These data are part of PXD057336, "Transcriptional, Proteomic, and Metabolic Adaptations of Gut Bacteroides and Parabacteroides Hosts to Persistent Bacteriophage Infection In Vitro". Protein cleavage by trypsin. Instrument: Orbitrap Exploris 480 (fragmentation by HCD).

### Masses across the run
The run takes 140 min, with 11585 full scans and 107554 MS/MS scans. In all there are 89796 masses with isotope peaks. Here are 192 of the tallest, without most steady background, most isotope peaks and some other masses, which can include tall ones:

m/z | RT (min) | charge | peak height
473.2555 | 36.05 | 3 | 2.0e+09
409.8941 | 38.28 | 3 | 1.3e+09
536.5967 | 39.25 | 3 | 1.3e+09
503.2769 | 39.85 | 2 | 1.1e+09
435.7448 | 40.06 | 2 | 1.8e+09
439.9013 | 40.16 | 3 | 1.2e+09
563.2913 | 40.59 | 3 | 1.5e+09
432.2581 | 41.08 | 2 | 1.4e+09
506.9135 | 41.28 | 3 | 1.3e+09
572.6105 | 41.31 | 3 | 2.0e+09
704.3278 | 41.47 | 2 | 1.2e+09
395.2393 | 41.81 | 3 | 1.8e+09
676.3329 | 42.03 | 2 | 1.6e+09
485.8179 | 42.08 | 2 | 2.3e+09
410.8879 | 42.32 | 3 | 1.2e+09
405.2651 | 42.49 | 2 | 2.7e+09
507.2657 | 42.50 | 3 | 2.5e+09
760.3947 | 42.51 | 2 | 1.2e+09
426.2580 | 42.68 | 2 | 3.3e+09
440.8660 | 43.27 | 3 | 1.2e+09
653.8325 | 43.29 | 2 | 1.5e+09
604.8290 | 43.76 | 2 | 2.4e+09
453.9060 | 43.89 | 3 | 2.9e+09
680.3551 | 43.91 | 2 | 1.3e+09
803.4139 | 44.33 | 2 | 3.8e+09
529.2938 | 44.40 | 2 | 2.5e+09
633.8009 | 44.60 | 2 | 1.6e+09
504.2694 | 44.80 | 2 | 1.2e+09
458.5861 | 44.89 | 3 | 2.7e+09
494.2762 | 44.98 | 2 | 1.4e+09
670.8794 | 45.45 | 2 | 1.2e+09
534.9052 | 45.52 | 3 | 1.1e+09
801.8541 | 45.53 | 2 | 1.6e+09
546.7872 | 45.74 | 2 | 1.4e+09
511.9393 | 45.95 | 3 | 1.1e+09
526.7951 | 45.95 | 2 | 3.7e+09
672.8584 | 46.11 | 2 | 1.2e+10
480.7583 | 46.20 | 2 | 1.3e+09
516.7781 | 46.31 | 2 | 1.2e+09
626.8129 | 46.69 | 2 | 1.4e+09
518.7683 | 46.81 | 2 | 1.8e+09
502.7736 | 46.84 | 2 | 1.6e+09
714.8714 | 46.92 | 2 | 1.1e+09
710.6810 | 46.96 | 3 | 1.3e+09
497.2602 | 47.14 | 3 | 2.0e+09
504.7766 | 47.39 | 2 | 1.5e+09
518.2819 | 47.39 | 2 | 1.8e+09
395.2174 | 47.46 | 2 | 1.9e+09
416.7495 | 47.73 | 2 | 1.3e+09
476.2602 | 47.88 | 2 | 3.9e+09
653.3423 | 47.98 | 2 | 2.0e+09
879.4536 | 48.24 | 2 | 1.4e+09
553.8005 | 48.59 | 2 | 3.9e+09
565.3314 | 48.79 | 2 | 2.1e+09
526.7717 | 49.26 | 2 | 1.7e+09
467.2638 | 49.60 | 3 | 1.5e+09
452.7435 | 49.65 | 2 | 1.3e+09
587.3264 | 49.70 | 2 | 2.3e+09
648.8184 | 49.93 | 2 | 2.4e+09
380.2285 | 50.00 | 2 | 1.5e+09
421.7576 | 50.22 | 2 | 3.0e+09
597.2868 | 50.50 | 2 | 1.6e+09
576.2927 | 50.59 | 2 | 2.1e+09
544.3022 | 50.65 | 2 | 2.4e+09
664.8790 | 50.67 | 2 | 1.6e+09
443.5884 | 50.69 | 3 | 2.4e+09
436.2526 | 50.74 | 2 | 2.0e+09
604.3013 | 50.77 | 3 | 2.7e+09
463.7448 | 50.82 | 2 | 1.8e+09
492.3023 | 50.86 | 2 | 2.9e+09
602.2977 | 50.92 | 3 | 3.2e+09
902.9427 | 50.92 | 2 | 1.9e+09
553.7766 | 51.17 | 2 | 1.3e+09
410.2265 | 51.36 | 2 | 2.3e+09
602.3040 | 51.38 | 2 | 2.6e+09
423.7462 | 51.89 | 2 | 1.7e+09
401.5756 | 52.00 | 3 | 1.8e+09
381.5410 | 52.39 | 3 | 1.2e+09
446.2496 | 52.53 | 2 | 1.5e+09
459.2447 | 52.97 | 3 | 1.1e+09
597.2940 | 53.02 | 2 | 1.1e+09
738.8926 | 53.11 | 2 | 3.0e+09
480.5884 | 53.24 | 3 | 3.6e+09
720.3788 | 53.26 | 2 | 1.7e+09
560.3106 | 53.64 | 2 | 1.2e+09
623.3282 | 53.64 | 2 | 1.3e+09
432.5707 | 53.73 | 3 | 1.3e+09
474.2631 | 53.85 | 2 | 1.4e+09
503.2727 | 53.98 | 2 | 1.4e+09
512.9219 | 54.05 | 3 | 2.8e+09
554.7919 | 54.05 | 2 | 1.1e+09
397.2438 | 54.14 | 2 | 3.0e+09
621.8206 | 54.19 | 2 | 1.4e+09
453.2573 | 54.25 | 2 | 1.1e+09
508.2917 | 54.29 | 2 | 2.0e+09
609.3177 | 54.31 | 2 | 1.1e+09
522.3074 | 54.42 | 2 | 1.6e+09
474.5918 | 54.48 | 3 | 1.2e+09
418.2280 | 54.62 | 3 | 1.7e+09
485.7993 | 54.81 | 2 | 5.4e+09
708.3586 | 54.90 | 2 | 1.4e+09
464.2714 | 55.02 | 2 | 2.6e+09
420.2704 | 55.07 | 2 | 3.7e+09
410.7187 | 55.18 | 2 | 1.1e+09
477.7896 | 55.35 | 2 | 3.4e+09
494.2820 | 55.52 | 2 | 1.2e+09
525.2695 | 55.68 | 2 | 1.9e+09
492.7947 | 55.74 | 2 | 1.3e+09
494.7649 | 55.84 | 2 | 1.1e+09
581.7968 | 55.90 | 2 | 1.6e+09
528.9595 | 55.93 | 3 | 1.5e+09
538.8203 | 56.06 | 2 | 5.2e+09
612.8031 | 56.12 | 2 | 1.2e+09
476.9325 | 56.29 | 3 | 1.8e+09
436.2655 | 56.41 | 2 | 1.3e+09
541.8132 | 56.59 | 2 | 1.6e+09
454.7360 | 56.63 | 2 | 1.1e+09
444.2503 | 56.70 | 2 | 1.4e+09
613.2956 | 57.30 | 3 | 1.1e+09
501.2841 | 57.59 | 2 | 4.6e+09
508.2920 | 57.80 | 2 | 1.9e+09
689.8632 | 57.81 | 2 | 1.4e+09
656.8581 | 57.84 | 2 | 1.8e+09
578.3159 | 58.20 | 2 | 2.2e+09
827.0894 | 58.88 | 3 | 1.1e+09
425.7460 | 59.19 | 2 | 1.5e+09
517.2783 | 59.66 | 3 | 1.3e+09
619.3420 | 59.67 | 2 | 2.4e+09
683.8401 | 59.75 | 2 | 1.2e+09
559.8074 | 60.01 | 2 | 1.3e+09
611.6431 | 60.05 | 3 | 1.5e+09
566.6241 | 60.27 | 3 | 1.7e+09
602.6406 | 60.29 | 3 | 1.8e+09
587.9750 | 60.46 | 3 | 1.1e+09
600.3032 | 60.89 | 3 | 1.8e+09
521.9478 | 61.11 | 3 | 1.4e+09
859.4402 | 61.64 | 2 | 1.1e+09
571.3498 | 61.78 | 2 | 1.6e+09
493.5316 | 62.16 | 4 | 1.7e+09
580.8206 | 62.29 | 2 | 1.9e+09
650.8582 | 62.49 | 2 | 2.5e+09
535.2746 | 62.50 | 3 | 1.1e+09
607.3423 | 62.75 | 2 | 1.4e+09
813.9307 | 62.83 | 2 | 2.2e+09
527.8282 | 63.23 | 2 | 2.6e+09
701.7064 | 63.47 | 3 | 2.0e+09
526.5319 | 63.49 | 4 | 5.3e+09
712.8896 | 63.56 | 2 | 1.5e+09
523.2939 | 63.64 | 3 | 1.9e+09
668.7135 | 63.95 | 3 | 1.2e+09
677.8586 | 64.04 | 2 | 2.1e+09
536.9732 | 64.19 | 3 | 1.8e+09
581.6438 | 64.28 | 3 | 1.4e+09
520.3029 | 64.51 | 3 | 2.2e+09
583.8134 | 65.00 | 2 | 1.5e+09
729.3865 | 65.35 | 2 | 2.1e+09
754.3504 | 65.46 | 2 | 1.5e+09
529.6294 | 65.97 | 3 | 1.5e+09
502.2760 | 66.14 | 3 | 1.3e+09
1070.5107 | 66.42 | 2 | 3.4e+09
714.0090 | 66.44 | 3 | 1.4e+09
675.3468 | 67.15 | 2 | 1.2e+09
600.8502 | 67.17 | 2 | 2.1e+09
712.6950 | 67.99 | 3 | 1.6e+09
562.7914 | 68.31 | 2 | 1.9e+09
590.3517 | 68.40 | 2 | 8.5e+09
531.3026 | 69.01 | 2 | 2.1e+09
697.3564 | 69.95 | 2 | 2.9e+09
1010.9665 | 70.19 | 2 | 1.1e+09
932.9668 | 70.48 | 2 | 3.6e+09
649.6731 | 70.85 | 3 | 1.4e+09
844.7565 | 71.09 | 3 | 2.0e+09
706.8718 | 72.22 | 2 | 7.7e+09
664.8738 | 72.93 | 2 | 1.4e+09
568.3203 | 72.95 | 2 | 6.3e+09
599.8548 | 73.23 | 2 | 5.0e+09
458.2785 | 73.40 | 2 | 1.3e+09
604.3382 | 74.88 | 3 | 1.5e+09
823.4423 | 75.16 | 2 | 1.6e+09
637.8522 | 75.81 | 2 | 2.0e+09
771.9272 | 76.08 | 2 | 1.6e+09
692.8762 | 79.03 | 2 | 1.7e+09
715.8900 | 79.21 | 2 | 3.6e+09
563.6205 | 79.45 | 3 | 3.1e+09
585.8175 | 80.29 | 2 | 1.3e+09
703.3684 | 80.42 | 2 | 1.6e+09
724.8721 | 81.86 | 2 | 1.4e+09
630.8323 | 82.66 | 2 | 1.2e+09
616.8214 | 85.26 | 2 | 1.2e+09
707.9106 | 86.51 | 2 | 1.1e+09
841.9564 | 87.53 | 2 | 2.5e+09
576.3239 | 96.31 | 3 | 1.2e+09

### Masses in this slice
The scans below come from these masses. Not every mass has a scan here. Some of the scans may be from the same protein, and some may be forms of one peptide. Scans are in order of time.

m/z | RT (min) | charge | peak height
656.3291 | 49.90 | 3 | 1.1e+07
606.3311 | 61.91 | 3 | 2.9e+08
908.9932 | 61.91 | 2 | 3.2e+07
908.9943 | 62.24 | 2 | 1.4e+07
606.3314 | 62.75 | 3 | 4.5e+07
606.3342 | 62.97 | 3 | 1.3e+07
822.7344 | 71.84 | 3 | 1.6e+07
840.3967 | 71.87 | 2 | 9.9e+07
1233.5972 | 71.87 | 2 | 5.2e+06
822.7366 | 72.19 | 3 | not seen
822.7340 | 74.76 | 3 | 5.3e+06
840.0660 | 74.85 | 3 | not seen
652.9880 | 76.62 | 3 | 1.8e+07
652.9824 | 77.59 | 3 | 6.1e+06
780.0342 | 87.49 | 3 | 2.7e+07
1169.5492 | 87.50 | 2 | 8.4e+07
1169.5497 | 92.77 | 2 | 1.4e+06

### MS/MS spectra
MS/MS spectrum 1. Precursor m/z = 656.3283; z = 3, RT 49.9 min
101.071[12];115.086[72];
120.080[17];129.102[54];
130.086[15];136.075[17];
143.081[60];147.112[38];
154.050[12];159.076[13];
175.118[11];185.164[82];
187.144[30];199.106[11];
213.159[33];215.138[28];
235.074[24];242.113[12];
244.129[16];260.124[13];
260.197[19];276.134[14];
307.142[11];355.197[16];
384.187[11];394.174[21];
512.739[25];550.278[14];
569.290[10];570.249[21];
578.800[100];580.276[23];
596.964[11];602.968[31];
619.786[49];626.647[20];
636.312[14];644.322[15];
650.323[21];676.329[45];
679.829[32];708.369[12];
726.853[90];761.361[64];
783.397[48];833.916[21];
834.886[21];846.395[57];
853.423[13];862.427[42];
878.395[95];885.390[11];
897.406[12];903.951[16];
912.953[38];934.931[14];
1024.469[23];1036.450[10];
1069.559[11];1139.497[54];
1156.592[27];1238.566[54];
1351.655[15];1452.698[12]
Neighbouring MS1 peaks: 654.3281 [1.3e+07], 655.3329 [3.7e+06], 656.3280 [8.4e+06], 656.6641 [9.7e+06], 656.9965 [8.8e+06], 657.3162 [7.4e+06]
Labelled peaks:
147.112 → y1 +K
307.142 → y2 +C(cam)
394.174 → y3 +S
580.276 → y5 +SV
708.369 → y6 +K
1024.469 → y9 +SND
512.739 → y9^2
1139.497 → y10 +D
570.249 → y10^2
1238.566 → y11 +V
619.786 → y11^2
1351.655 → y12 +I
676.329 → y12^2
1452.698 → y13 +T
726.853 → y13^2
783.397 → y14^2 +L
833.916 → y15^2 +T
862.427 → y16^2 +G
912.953 → y17^2 +T
143.081 → b2 +AA
244.129 → b3 +T
129.102 → y1-H2O
130.086 → y1-NH3
853.423 → y16-H2O^2
903.951 → y17-H2O^2
384.187 → b5-H2O
115.086 → a2
650.323 → prec-H2O^3
159.076 → TG internal
185.164 → IV-CO internal
187.144 → TL-CO internal
213.159 → IV internal
215.138 → TL internal
242.113 → TGT-H2O internal
260.124 → TGT internal
Plausible peptides:
  AATGTLTIVDSNDKSVSC(cam)K: 99%

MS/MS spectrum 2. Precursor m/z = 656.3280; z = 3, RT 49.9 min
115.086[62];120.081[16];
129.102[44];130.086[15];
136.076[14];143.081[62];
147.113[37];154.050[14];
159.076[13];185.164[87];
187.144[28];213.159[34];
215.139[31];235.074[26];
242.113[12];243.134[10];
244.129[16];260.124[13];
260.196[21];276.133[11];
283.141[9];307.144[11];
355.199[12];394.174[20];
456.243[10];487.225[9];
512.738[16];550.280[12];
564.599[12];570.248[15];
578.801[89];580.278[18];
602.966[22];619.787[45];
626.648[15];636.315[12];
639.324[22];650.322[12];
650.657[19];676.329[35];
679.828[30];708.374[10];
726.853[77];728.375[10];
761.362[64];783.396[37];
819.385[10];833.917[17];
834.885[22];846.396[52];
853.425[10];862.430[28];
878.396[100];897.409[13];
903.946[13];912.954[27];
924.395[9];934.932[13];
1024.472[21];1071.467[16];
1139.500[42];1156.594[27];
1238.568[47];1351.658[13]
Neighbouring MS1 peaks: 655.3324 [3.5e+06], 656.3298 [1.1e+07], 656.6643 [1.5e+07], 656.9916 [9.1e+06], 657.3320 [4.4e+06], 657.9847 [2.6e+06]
The same precursor as scan 1 and at about the same time. The peaks in common include scan 1's y11^2, y12, y12^2, y13^2, y14^2, y15^2, y16^2 and y17^2.
Labelled peaks:
147.113 → y1 +K
307.144 → y2 +C(cam)
394.174 → y3 +S
580.278 → y5 +SV
708.374 → y6 +K
1024.472 → y9 +SND
512.738 → y9^2
1139.500 → y10 +D
570.248 → y10^2
1238.568 → y11 +V
619.787 → y11^2
1351.658 → y12 +I
676.329 → y12^2
726.853 → y13^2 +T
783.396 → y14^2 +L
833.917 → y15^2 +T
862.430 → y16^2 +G
912.954 → y17^2 +T
143.081 → b2 +AA
244.129 → b3 +T
129.102 → y1-H2O
130.086 → y1-NH3
853.425 → y16-H2O^2
903.946 → y17-H2O^2
283.141 → b4-H2O
115.086 → a2
650.322 → prec-H2O^3
650.657 → prec-NH3^3
159.076 → TG internal
185.164 → IV-CO internal
187.144 → TL-CO internal
213.159 → IV internal
215.139 → TL internal
242.113 → TGT-H2O internal
260.124 → TGT internal
Plausible peptides:
  AATGTLTIVDSNDKSVSC(cam)K: 99%

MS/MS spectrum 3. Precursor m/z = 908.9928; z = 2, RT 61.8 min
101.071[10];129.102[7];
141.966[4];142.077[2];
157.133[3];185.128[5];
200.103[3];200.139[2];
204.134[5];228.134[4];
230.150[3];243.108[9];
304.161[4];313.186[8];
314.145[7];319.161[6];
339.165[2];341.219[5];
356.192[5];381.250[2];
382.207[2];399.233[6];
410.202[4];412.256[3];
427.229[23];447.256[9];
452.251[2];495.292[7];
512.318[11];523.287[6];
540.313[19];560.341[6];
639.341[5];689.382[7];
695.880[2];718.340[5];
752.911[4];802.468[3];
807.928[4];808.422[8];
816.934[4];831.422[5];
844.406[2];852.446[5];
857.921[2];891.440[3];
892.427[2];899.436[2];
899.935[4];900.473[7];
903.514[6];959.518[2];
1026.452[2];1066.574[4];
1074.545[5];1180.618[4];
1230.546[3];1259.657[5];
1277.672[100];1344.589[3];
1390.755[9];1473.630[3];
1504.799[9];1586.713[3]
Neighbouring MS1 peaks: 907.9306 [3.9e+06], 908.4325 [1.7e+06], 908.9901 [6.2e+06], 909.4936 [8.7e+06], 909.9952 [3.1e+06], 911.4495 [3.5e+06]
Labelled peaks:
204.134 → y2 +GK
319.161 → y3 +D
447.256 → y4 +K
560.341 → y5 +I
689.382 → y6 +E
802.468 → y7 +I
903.514 → y8 +T
1066.574 → y9 +Y
1180.618 → y10 +N
1277.672 → y11 +P
639.341 → y11^2
1390.755 → y12 +L
695.880 → y12^2
1504.799 → y13 +N
816.934 → y14^2 +Q
852.446 → y15^2 +A
185.128 → b2 +IA
313.186 → b3 +Q
427.229 → b4 +N
540.313 → b5 +L
129.102 → y1-H2O
1259.657 → y11-H2O
807.928 → y14-H2O^2
808.422 → y14-NH3^2
410.202 → b4-NH3
523.287 → b5-NH3
157.133 → a2
399.233 → a4
512.318 → a5
900.473 → prec-NH3^2
200.103 → AQ internal
200.139 → NL-CO internal
228.134 → NL internal
243.108 → QN internal
314.145 → AQN internal
356.192 → QNL internal
718.340 → PNYTIE internal
101.071 → immonium Q
Plausible peptides:
  IAQNLPNYTIEIKDGK: 99%

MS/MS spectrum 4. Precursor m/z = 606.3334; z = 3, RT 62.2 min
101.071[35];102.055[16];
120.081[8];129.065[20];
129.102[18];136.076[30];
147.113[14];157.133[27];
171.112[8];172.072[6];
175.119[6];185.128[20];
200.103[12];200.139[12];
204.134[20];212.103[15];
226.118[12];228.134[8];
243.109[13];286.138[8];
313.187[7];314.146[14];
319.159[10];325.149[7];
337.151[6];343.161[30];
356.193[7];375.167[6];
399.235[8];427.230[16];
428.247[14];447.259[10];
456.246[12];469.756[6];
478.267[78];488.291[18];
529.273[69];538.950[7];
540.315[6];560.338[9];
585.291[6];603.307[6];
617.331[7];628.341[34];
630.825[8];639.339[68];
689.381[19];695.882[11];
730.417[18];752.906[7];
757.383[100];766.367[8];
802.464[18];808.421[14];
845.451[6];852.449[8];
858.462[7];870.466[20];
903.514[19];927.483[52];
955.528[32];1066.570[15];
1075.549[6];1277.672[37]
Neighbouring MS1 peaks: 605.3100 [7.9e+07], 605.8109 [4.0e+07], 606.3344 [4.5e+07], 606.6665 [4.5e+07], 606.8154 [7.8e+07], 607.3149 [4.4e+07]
The same neutral mass as scan 3, in a different charge state and at about the same time. Recurring here: scan 3's y6, y7, y8, y9, y11, y11^2, y12^2 and y15^2.
Labelled peaks:
147.113 → y1 +K
204.134 → y2 +G
319.159 → y3 +D
447.259 → y4 +K
560.338 → y5 +I
689.381 → y6 +E
802.464 → y7 +I
903.514 → y8 +T
1066.570 → y9 +Y
1277.672 → y11 +PN
639.339 → y11^2
695.882 → y12^2 +L
752.906 → y13^2 +N
852.449 → y15^2 +AQ
185.128 → b2 +IA
313.187 → b3 +Q
427.230 → b4 +N
540.315 → b5 +L
129.102 → y1-H2O
630.825 → y11-NH3^2
808.421 → y14-NH3^2
157.133 → a2
399.235 → a4
314.146 → AQN internal
356.193 → QNL internal
375.167 → PNY internal
101.071 → immonium Q
102.055 → immonium E
136.076 → immonium Y
Plausible peptides:
  IAQNLPNYTIEIKDGK: 99%
Probable co-eluting peptide: GDLGIEVPQER (2+), giving y1 175.119, b3 286.138, b4 343.161, b5 456.246, y4 529.273, b6 585.291, y5 628.341, y6 757.383, y7 870.466, y8 927.483

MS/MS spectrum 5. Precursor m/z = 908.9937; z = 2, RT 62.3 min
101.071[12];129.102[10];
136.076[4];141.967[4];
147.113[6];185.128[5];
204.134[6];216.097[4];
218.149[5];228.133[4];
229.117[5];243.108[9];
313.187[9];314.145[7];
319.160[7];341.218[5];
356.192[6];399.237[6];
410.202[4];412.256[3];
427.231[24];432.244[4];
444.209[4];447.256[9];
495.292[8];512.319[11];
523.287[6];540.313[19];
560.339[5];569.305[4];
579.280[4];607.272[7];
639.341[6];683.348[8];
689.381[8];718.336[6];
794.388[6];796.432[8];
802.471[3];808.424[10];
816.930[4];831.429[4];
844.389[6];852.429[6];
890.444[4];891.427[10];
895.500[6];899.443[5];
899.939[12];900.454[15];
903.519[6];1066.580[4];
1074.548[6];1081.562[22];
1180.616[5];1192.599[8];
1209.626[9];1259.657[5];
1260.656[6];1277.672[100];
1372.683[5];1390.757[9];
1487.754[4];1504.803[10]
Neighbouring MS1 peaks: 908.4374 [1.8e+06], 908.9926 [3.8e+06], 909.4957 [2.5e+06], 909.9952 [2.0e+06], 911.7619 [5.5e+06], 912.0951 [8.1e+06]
Same precursor as scan 3 and at about the same time. Recurring here: that scan's y8, y9, y10, y11, y11^2, y12, y13 and y14^2.
Labelled peaks:
147.113 → y1 +K
204.134 → y2 +G
319.160 → y3 +D
447.256 → y4 +K
560.339 → y5 +I
689.381 → y6 +E
802.471 → y7 +I
903.519 → y8 +T
1066.580 → y9 +Y
1180.616 → y10 +N
1277.672 → y11 +P
639.341 → y11^2
1390.757 → y12 +L
1504.803 → y13 +N
816.930 → y14^2 +Q
185.128 → b2 +IA
313.187 → b3 +Q
427.231 → b4 +N
540.313 → b5 +L
129.102 → y1-H2O
1259.657 → y11-H2O
1260.656 → y11-NH3
808.424 → y14-NH3^2
410.202 → b4-NH3
523.287 → b5-NH3
399.237 → a4
512.319 → a5
228.133 → NL internal
243.108 → QN internal
314.145 → AQN internal
356.192 → QNL internal
718.336 → PNYTIE internal
101.071 → immonium Q
136.076 → immonium Y
Plausible peptides:
  IAQNLPNYTIEIKDGK: 99%

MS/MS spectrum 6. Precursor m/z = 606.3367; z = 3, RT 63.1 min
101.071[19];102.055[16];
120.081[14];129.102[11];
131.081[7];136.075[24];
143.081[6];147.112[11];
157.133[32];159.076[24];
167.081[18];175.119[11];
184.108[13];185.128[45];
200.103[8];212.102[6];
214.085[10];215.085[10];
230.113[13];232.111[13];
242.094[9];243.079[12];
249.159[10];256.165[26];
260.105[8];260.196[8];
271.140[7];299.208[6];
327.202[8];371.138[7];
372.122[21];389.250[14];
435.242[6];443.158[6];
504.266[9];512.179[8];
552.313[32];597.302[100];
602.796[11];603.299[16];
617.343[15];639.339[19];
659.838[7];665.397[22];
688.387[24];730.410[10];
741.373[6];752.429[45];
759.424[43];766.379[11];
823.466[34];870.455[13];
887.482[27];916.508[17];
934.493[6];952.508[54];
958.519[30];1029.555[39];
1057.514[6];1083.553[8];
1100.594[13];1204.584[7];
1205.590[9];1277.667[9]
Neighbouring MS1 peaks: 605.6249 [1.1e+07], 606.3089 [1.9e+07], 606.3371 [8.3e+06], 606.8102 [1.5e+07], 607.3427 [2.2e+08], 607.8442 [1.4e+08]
The same precursor as scan 4. Shared peaks include scan 4's b2, y1, y11 and y11^2.
Labelled peaks:
147.112 → y1 +K
1277.667 → y11
639.339 → y11^2
185.128 → b2 +IA
129.102 → y1-H2O
157.133 → a2
101.071 → immonium Q
102.055 → immonium E
136.075 → immonium Y
Plausible peptides:
  IAQNLPNYTIEIKDGK: 50%
  ALEKYGIGEALNLRNR: 10%
More than one peptide fits the precursor and some of the fragments.
Probable co-eluting peptide: QMEASLYTLR (2+), giving y1 175.119, b2 260.105, y3 389.250, y4 552.313, y5 665.397, y6 752.429, y7 823.466, y8 952.508, y9 1083.553

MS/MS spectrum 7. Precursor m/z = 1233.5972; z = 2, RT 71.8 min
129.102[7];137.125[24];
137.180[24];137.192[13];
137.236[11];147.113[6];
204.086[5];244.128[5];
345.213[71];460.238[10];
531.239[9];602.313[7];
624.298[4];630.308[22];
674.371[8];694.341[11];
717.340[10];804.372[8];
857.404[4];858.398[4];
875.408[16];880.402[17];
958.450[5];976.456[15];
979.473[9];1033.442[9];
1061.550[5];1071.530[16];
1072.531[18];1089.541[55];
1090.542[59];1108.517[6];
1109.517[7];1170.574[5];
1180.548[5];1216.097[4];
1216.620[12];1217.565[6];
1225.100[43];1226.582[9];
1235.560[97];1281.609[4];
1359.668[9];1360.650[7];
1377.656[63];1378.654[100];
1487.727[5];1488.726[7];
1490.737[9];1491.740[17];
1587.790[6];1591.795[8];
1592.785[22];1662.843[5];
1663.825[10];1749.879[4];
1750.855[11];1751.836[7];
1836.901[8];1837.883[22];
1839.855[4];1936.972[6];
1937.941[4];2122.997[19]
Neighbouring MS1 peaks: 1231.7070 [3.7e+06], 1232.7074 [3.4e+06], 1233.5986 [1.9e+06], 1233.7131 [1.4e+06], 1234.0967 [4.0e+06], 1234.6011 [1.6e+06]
Labelled peaks:
147.113 → y1 +K
345.213 → y3 +PT
460.238 → y4 +D
694.341 → y6 +SF
880.402 → y8 +GE
979.473 → y9 +V
1108.517 → y10 +E
1377.656 → y13 +PTA
1490.737 → y14 +L
1591.795 → y15 +T
1836.901 → y18 +SSA
244.128 → b2 +KD
531.239 → b5 +GTE
630.308 → b6 +V
717.340 → b7 +S
804.372 → b8 +S
875.408 → b9 +A
976.456 → b10 +T
1089.541 → b11 +L
1487.727 → b15
129.102 → y1-H2O
857.404 → b9-H2O
958.450 → b10-H2O
1071.530 → b11-H2O
602.313 → a6
1061.550 → a11
1072.531 → b11-H2O iso1
1090.542 → b11 iso1
1109.517 → y10 iso1
1378.654 → y13 iso1
1488.726 → b15 iso1
Plausible peptides:
  KDGTEVSSATLPTAEVGESFDPTK: 99%

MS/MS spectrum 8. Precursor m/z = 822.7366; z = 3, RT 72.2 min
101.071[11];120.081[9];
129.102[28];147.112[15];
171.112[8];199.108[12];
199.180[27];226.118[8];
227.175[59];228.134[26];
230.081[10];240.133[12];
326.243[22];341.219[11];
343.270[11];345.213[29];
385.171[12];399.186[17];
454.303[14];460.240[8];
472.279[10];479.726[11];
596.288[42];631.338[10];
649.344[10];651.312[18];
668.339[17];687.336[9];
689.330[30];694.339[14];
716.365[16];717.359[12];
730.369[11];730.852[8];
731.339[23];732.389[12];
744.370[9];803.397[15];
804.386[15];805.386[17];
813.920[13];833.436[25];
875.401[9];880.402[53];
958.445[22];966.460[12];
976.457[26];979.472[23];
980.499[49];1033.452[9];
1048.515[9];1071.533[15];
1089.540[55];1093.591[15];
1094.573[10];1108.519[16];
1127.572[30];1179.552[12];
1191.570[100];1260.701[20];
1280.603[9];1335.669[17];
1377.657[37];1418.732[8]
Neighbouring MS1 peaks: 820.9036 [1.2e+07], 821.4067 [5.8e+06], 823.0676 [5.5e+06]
Same neutral mass as scan 7, in a different charge state and at about the same time. Recurring here: scan 7's y1, y3, y4, y6, y8, y9, y10 and y13.
Labelled peaks:
147.112 → y1 +K
345.213 → y3 +PT
460.240 → y4 +D
694.339 → y6 +SF
880.402 → y8 +GE
979.472 → y9 +V
1108.519 → y10 +E
1179.552 → y11 +A
1280.603 → y12 +T
1377.657 → y13 +P
689.330 → y13^2
875.401 → b9
976.457 → b10 +T
1089.540 → b11 +L
744.370 → b15^2
129.102 → y1-H2O
226.118 → b2-H2O
385.171 → b4-NH3
958.445 → b10-H2O
479.726 → b10-H2O^2
1071.533 → b11-H2O
399.186 → PTAE internal
120.081 → immonium F
Plausible peptides:
  KDGTEVSSATLPTAEVGESFDPTK: 99%
Probable co-eluting peptide: LLVQPQYSPM(ox)PVEK (2+), giving b2 227.175, b3 326.243, b4 454.303, y4 472.279, y6 716.365, y7 803.397, y8 966.460, y10 1191.570

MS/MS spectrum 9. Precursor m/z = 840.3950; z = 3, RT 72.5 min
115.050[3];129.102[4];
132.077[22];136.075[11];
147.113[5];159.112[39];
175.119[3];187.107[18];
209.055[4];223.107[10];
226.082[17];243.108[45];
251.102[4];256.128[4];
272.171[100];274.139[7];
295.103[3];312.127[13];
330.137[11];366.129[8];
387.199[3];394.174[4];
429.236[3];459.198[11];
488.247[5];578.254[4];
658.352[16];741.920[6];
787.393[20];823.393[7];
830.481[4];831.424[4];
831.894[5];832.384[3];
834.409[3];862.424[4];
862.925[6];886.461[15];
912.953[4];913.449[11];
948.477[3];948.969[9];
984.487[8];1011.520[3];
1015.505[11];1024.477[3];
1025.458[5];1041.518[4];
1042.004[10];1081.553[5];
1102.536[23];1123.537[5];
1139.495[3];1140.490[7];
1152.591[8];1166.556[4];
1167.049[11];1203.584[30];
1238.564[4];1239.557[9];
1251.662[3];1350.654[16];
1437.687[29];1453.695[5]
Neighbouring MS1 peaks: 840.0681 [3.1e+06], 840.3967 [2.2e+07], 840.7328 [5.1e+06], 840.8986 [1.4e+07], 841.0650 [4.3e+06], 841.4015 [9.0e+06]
Labelled peaks:
147.113 → y1 +K
394.174 → y3 +SC(cam)
823.393 → y7
1025.458 → y9 +SN(deam)
1140.490 → y10 +D
1239.557 → y11 +V
1453.695 → y13 +TI
834.409 → y15^2 +TL
862.925 → y16^2 +G
913.449 → y17^2 +T
948.969 → y18^2 +A
984.487 → y19^2 +A
1042.004 → y20^2 +D
1123.537 → y21^2 +Y
1167.049 → y22^2 +S
187.107 → b2 +SV
274.139 → b3 +S
129.102 → y1-H2O
256.128 → b3-H2O
159.112 → a2
366.129 → SYD internal
429.236 → TIVD internal
136.075 → immonium Y
Plausible peptides:
  SVSYDAATGTLTIVDSN(deam)DKSVSC(cam)K: 95%

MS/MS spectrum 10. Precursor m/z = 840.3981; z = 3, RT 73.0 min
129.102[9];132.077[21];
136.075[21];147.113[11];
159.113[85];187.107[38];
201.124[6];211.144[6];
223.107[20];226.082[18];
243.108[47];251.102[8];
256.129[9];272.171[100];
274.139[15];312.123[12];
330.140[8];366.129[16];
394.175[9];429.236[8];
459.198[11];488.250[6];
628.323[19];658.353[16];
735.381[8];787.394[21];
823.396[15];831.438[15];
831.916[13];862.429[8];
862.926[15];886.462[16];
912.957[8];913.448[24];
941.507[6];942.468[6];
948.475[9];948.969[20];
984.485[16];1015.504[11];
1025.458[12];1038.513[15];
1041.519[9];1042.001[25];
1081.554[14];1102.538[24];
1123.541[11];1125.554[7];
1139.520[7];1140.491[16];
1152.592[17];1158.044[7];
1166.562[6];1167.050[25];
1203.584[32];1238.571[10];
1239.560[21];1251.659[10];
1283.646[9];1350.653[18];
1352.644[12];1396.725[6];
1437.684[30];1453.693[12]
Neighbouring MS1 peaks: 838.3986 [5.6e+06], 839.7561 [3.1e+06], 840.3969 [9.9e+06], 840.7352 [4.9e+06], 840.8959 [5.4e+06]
Same precursor as scan 9. Shared peaks include that scan's y13, y16^2, y17^2, y18^2, y19^2, y20^2, y21^2 and y22^2.
Labelled peaks:
147.113 → y1 +K
394.175 → y3 +SC(cam)
823.396 → y7
1025.458 → y9 +SN(deam)
1140.491 → y10 +D
1239.560 → y11 +V
1352.644 → y12 +I
1453.693 → y13 +T
862.926 → y16^2 +GTL
913.448 → y17^2 +T
948.969 → y18^2 +A
984.485 → y19^2 +A
1042.001 → y20^2 +D
1123.541 → y21^2 +Y
1167.050 → y22^2 +S
187.107 → b2 +SV
274.139 → b3 +S
129.102 → y1-H2O
1158.044 → y22-H2O^2
256.129 → b3-H2O
159.113 → a2
366.129 → SYD internal
429.236 → TIVD internal
136.075 → immonium Y
Plausible peptides:
  SVSYDAATGTLTIVDSN(deam)DKSVSC(cam)K: 98%

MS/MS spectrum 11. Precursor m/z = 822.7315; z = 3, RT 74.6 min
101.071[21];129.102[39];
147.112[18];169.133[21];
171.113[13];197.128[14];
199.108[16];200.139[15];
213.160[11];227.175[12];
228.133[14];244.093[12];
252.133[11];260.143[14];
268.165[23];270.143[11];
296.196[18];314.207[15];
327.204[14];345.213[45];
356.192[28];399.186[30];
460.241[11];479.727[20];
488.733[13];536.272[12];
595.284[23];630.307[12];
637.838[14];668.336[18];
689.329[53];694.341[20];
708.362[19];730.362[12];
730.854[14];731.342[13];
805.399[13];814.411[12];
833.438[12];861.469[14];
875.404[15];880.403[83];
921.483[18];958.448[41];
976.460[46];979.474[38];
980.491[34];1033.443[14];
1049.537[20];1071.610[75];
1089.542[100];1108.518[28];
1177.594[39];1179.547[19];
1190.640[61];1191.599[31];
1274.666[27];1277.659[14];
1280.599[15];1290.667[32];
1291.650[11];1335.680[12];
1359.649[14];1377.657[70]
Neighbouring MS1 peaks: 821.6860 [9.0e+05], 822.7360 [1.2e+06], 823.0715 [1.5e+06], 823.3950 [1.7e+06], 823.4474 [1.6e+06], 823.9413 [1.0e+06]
The same neutral mass as scan 7, in a different charge state, but 3 min later. Shared peaks include scan 7's y1, y3, y4, y6, y8, y9, y10 and y13.
Labelled peaks:
147.112 → y1 +K
345.213 → y3 +PT
460.241 → y4 +D
694.341 → y6 +SF
880.403 → y8 +GE
979.474 → y9 +V
1108.518 → y10 +E
1179.547 → y11 +A
1280.599 → y12 +T
1377.657 → y13 +P
689.329 → y13^2
630.307 → b6
875.404 → b9 +SSA
976.460 → b10 +T
488.733 → b10^2
1089.542 → b11 +L
129.102 → y1-H2O
327.204 → y3-H2O
1359.649 → y13-H2O
958.448 → b10-H2O
479.727 → b10-H2O^2
536.272 → b11-H2O^2
171.113 → PT-CO internal
199.108 → PT internal
252.133 → PTA-H2O internal
270.143 → PTA internal
399.186 → PTAE internal
Plausible peptides:
  KDGTEVSSATLPTAEVGESFDPTK: 99%

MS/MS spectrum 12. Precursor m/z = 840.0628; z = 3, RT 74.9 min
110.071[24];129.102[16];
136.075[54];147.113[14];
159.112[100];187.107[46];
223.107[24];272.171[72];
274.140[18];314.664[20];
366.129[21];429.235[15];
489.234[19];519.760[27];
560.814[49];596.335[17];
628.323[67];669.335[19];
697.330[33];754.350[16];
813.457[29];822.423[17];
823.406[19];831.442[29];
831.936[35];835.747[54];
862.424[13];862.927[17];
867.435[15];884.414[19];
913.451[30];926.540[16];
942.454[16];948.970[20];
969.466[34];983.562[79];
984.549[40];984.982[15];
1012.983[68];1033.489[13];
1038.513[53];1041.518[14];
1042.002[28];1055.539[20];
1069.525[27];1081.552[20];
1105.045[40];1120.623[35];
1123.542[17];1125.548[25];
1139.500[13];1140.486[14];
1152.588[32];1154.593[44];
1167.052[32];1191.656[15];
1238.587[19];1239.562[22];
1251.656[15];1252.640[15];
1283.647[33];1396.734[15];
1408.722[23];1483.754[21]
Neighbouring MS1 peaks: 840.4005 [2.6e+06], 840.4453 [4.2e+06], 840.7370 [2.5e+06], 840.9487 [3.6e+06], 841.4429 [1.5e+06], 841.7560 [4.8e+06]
Compared with scan 9, this peptide measures about 1.00 Da lighter. Recurring here: scan 9's b2, b3, y1 and y7. Moved by the same mass, divided by the ion's charge: that scan's y10 to 1139.500, y11 to 1238.587, y16^2 to 862.424, y20^2 to 1041.518.
Labelled peaks:
147.113 → y1 +K
823.406 → y7
1139.500 → y10 +DSN
1238.587 → y11 +V
862.424 → y16^2
1041.518 → y20^2
187.107 → b2 +SV
274.140 → b3 +S
129.102 → y1-H2O
159.112 → a2
136.075 → immonium Y
862.927 → y16^2 iso1
Plausible peptides:
  SVSYDAATGTLTIVDSNDKSVSC(cam)K: 90%

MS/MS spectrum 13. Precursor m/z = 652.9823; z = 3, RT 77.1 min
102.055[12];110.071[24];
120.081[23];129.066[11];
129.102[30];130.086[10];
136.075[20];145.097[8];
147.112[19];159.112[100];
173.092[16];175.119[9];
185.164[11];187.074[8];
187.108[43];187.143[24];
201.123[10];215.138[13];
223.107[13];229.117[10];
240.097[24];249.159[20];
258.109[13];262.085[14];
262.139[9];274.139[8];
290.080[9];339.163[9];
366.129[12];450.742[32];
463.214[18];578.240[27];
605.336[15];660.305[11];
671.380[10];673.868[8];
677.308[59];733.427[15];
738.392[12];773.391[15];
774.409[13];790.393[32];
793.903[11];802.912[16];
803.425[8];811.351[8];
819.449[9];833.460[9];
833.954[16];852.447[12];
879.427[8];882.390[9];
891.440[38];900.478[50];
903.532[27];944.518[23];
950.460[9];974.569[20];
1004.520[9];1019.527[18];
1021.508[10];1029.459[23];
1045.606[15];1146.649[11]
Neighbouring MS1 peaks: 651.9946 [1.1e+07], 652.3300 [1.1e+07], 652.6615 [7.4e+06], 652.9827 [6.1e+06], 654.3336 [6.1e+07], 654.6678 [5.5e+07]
Compared with scan 12, the neutral mass is about 561.24 Da lighter. The peaks in common include that scan's b2, b3 and y1.
Labelled peaks:
147.112 → y1 +K
262.139 → y2 +D
463.214 → y4 +SN
578.240 → y5 +D
677.308 → y6 +V
790.393 → y7 +I
891.440 → y8 +T
1004.520 → y9 +L
187.108 → b2 +SV
274.139 → b3 +S
129.102 → y1-H2O
130.086 → y1-NH3
223.107 → y4-H2O^2
159.112 → a2
258.109 → DAA internal
366.129 → SYD internal
136.075 → immonium Y
Plausible peptides:
  SVSYDAATGTLTIVDSNDK: 99%

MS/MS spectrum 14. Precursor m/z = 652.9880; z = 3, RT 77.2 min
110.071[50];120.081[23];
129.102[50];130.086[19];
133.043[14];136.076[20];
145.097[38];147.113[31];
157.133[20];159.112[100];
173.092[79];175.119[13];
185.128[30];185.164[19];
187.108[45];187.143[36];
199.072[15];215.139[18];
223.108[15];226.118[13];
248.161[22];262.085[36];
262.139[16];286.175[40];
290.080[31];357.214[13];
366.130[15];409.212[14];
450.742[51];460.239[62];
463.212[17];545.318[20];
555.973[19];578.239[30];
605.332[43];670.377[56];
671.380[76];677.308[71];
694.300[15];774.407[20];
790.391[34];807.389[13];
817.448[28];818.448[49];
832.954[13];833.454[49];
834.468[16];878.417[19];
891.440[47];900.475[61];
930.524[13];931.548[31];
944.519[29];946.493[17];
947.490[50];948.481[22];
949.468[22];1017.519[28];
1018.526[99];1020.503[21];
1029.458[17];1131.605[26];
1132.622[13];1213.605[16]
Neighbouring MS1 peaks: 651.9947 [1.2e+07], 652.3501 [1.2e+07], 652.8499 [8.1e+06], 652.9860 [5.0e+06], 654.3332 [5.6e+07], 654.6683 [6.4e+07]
Same precursor as scan 13 and at about the same time. Recurring here: scan 13's b2, y1, y2, y4, y5, y6, y7 and y8.
Labelled peaks:
147.113 → y1 +K
262.139 → y2 +D
463.212 → y4 +SN
578.239 → y5 +D
677.308 → y6 +V
790.391 → y7 +I
891.440 → y8 +T
187.108 → b2 +SV
694.300 → b7
129.102 → y1-H2O
130.086 → y1-NH3
223.108 → y4-H2O^2
159.112 → a2
366.130 → SYD internal
136.076 → immonium Y
Plausible peptides:
  SVSYDAATGTLTIVDSNDK: 90%

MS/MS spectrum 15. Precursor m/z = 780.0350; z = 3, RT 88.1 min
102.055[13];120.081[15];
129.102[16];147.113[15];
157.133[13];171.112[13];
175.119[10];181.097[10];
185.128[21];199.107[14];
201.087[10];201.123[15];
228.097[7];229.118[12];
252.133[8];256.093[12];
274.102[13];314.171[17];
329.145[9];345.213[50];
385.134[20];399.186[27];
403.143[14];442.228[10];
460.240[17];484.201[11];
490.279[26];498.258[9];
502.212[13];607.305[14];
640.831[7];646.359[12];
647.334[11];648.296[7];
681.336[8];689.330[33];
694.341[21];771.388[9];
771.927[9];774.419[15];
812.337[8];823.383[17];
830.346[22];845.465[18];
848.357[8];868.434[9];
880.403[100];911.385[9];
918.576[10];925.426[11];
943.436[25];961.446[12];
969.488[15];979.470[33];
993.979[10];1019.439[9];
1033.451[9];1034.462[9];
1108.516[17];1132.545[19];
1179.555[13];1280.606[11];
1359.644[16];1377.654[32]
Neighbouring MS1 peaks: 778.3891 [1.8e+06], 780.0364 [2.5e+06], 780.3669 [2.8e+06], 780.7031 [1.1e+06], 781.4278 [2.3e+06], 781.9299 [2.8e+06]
Compared with scan 11, the neutral mass is about 128.09 Da lighter. Shared peaks include scan 11's y6, y8, y9, y10, y11, y12, y13 and y13^2. Moved by the same mass: scan 11's b6 to 502.212 (b5 here), b10 to 848.357 (b9 here), b11 to 961.446 (b10 here).
Labelled peaks:
147.113 → y1 +K
345.213 → y3 +PT
460.240 → y4 +D
607.305 → y5 +F
694.341 → y6 +S
823.383 → y7 +E
880.403 → y8 +G
979.470 → y9 +V
1108.516 → y10 +E
1179.555 → y11 +A
1280.606 → y12 +T
1377.654 → y13 +P
689.330 → y13^2
274.102 → b3 +DGT
403.143 → b4 +E
502.212 → b5 +V
848.357 → b9
961.446 → b10 +L
129.102 → y1-H2O
442.228 → y4-H2O
256.093 → b3-H2O
385.134 → b4-H2O
484.201 → b5-H2O
830.346 → b9-H2O
943.436 → b10-H2O
171.112 → PT-CO internal
181.097 → PT-H2O internal
199.107 → PT internal
201.087 → AE internal
201.123 → EV-CO internal
229.118 → EV internal
399.186 → PTAE internal
498.258 → PTAEV internal
102.055 → immonium E
120.081 → immonium F
Plausible peptides:
  DGTEVSSATLPTAEVGESFDPTK: 99%

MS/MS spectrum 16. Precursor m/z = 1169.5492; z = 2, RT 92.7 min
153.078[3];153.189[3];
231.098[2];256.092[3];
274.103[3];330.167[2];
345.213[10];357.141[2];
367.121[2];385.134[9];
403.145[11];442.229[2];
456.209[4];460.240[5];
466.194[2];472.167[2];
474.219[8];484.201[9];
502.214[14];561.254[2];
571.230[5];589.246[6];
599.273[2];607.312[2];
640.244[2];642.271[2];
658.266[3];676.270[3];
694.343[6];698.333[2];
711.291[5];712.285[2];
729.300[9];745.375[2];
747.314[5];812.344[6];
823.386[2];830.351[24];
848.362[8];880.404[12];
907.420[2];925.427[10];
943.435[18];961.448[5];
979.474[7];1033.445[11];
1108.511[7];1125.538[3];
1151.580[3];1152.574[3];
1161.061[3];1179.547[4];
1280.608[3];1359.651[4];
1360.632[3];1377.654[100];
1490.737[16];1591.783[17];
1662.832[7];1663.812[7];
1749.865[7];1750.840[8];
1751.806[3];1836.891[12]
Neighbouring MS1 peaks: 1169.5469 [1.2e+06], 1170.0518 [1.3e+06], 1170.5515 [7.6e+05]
Same neutral mass as scan 15, at another charge, but 5 min later. Shared peaks include scan 15's y6, y7, y8, y9, y10, y11, y12 and y13.
Labelled peaks:
345.213 → y3 +PTK
460.240 → y4 +D
607.312 → y5 +F
694.343 → y6 +S
823.386 → y7 +E
880.404 → y8 +G
979.474 → y9 +V
1108.511 → y10 +E
1179.547 → y11 +A
1280.608 → y12 +T
1377.654 → y13 +P
1490.737 → y14 +L
1591.783 → y15 +T
1662.832 → y16 +A
1749.865 → y17 +S
1836.891 → y18 +S
274.103 → b3 +DGT
403.145 → b4 +E
502.214 → b5 +V
589.246 → b6 +S
676.270 → b7 +S
747.314 → b8 +A
848.362 → b9 +T
961.448 → b10 +L
442.229 → y4-H2O
1360.632 → y13-NH3
256.092 → b3-H2O
385.134 → b4-H2O
484.201 → b5-H2O
571.230 → b6-H2O
658.266 → b7-H2O
729.300 → b8-H2O
830.351 → b9-H2O
943.435 → b10-H2O
474.219 → a5
561.254 → a6
231.098 → TE internal
330.167 → TEV internal
Plausible peptides:
  DGTEVSSATLPTAEVGESFDPTK: 99%

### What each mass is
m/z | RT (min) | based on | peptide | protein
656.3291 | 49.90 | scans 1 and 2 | AATGTLTIVDSNDKSVSC(cam)K | DUF4988 domain-containing protein (A0A412P9Z9)
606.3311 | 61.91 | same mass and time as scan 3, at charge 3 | IAQNLPNYTIEIKDGK | DUF4988 domain-containing protein (A0A412P9Z9)
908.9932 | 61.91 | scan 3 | IAQNLPNYTIEIKDGK | DUF4988 domain-containing protein (A0A412P9Z9)
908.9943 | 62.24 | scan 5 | IAQNLPNYTIEIKDGK | DUF4988 domain-containing protein (A0A412P9Z9)
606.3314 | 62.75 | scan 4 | IAQNLPNYTIEIKDGK | DUF4988 domain-containing protein (A0A412P9Z9)
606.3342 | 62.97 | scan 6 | IAQNLPNYTIEIKDGK (uncertain) | DUF4988 domain-containing protein (A0A412P9Z9), if the peptide is right
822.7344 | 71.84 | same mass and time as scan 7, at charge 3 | KDGTEVSSATLPTAEVGESFDPTK | DUF4988 domain-containing protein (A0A412P9Z9)
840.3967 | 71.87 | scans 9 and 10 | SVSYDAATGTLTIVDSN(deam)DKSVSC(cam)K | DUF4988 domain-containing protein (A0A412P9Z9)
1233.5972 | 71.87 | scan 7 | KDGTEVSSATLPTAEVGESFDPTK | DUF4988 domain-containing protein (A0A412P9Z9)
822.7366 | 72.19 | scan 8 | KDGTEVSSATLPTAEVGESFDPTK | DUF4988 domain-containing protein (A0A412P9Z9)
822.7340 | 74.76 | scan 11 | KDGTEVSSATLPTAEVGESFDPTK | DUF4988 domain-containing protein (A0A412P9Z9)
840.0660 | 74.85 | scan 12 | SVSYDAATGTLTIVDSNDKSVSC(cam)K | DUF4988 domain-containing protein (A0A412P9Z9)
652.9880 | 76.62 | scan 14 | SVSYDAATGTLTIVDSNDK | DUF4988 domain-containing protein (A0A412P9Z9)
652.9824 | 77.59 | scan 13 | SVSYDAATGTLTIVDSNDK | DUF4988 domain-containing protein (A0A412P9Z9)
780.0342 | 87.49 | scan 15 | DGTEVSSATLPTAEVGESFDPTK | DUF4988 domain-containing protein (A0A412P9Z9)
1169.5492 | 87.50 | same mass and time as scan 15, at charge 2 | DGTEVSSATLPTAEVGESFDPTK | DUF4988 domain-containing protein (A0A412P9Z9)
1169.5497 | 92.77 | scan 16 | DGTEVSSATLPTAEVGESFDPTK | DUF4988 domain-containing protein (A0A412P9Z9)

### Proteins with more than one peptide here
- Scans 1, 2, 3, 4, 5, 7, 8, 9, 10, 11, 12, 13, 14, 15 and 16: 6 peptides of DUF4988 domain-containing protein (DWX27_08200, A0A412P9Z9, Bacteroides intestinalis). These scans cover residues 60-99 and 104-127 of its 963 residues. Scan 6 may belong here too.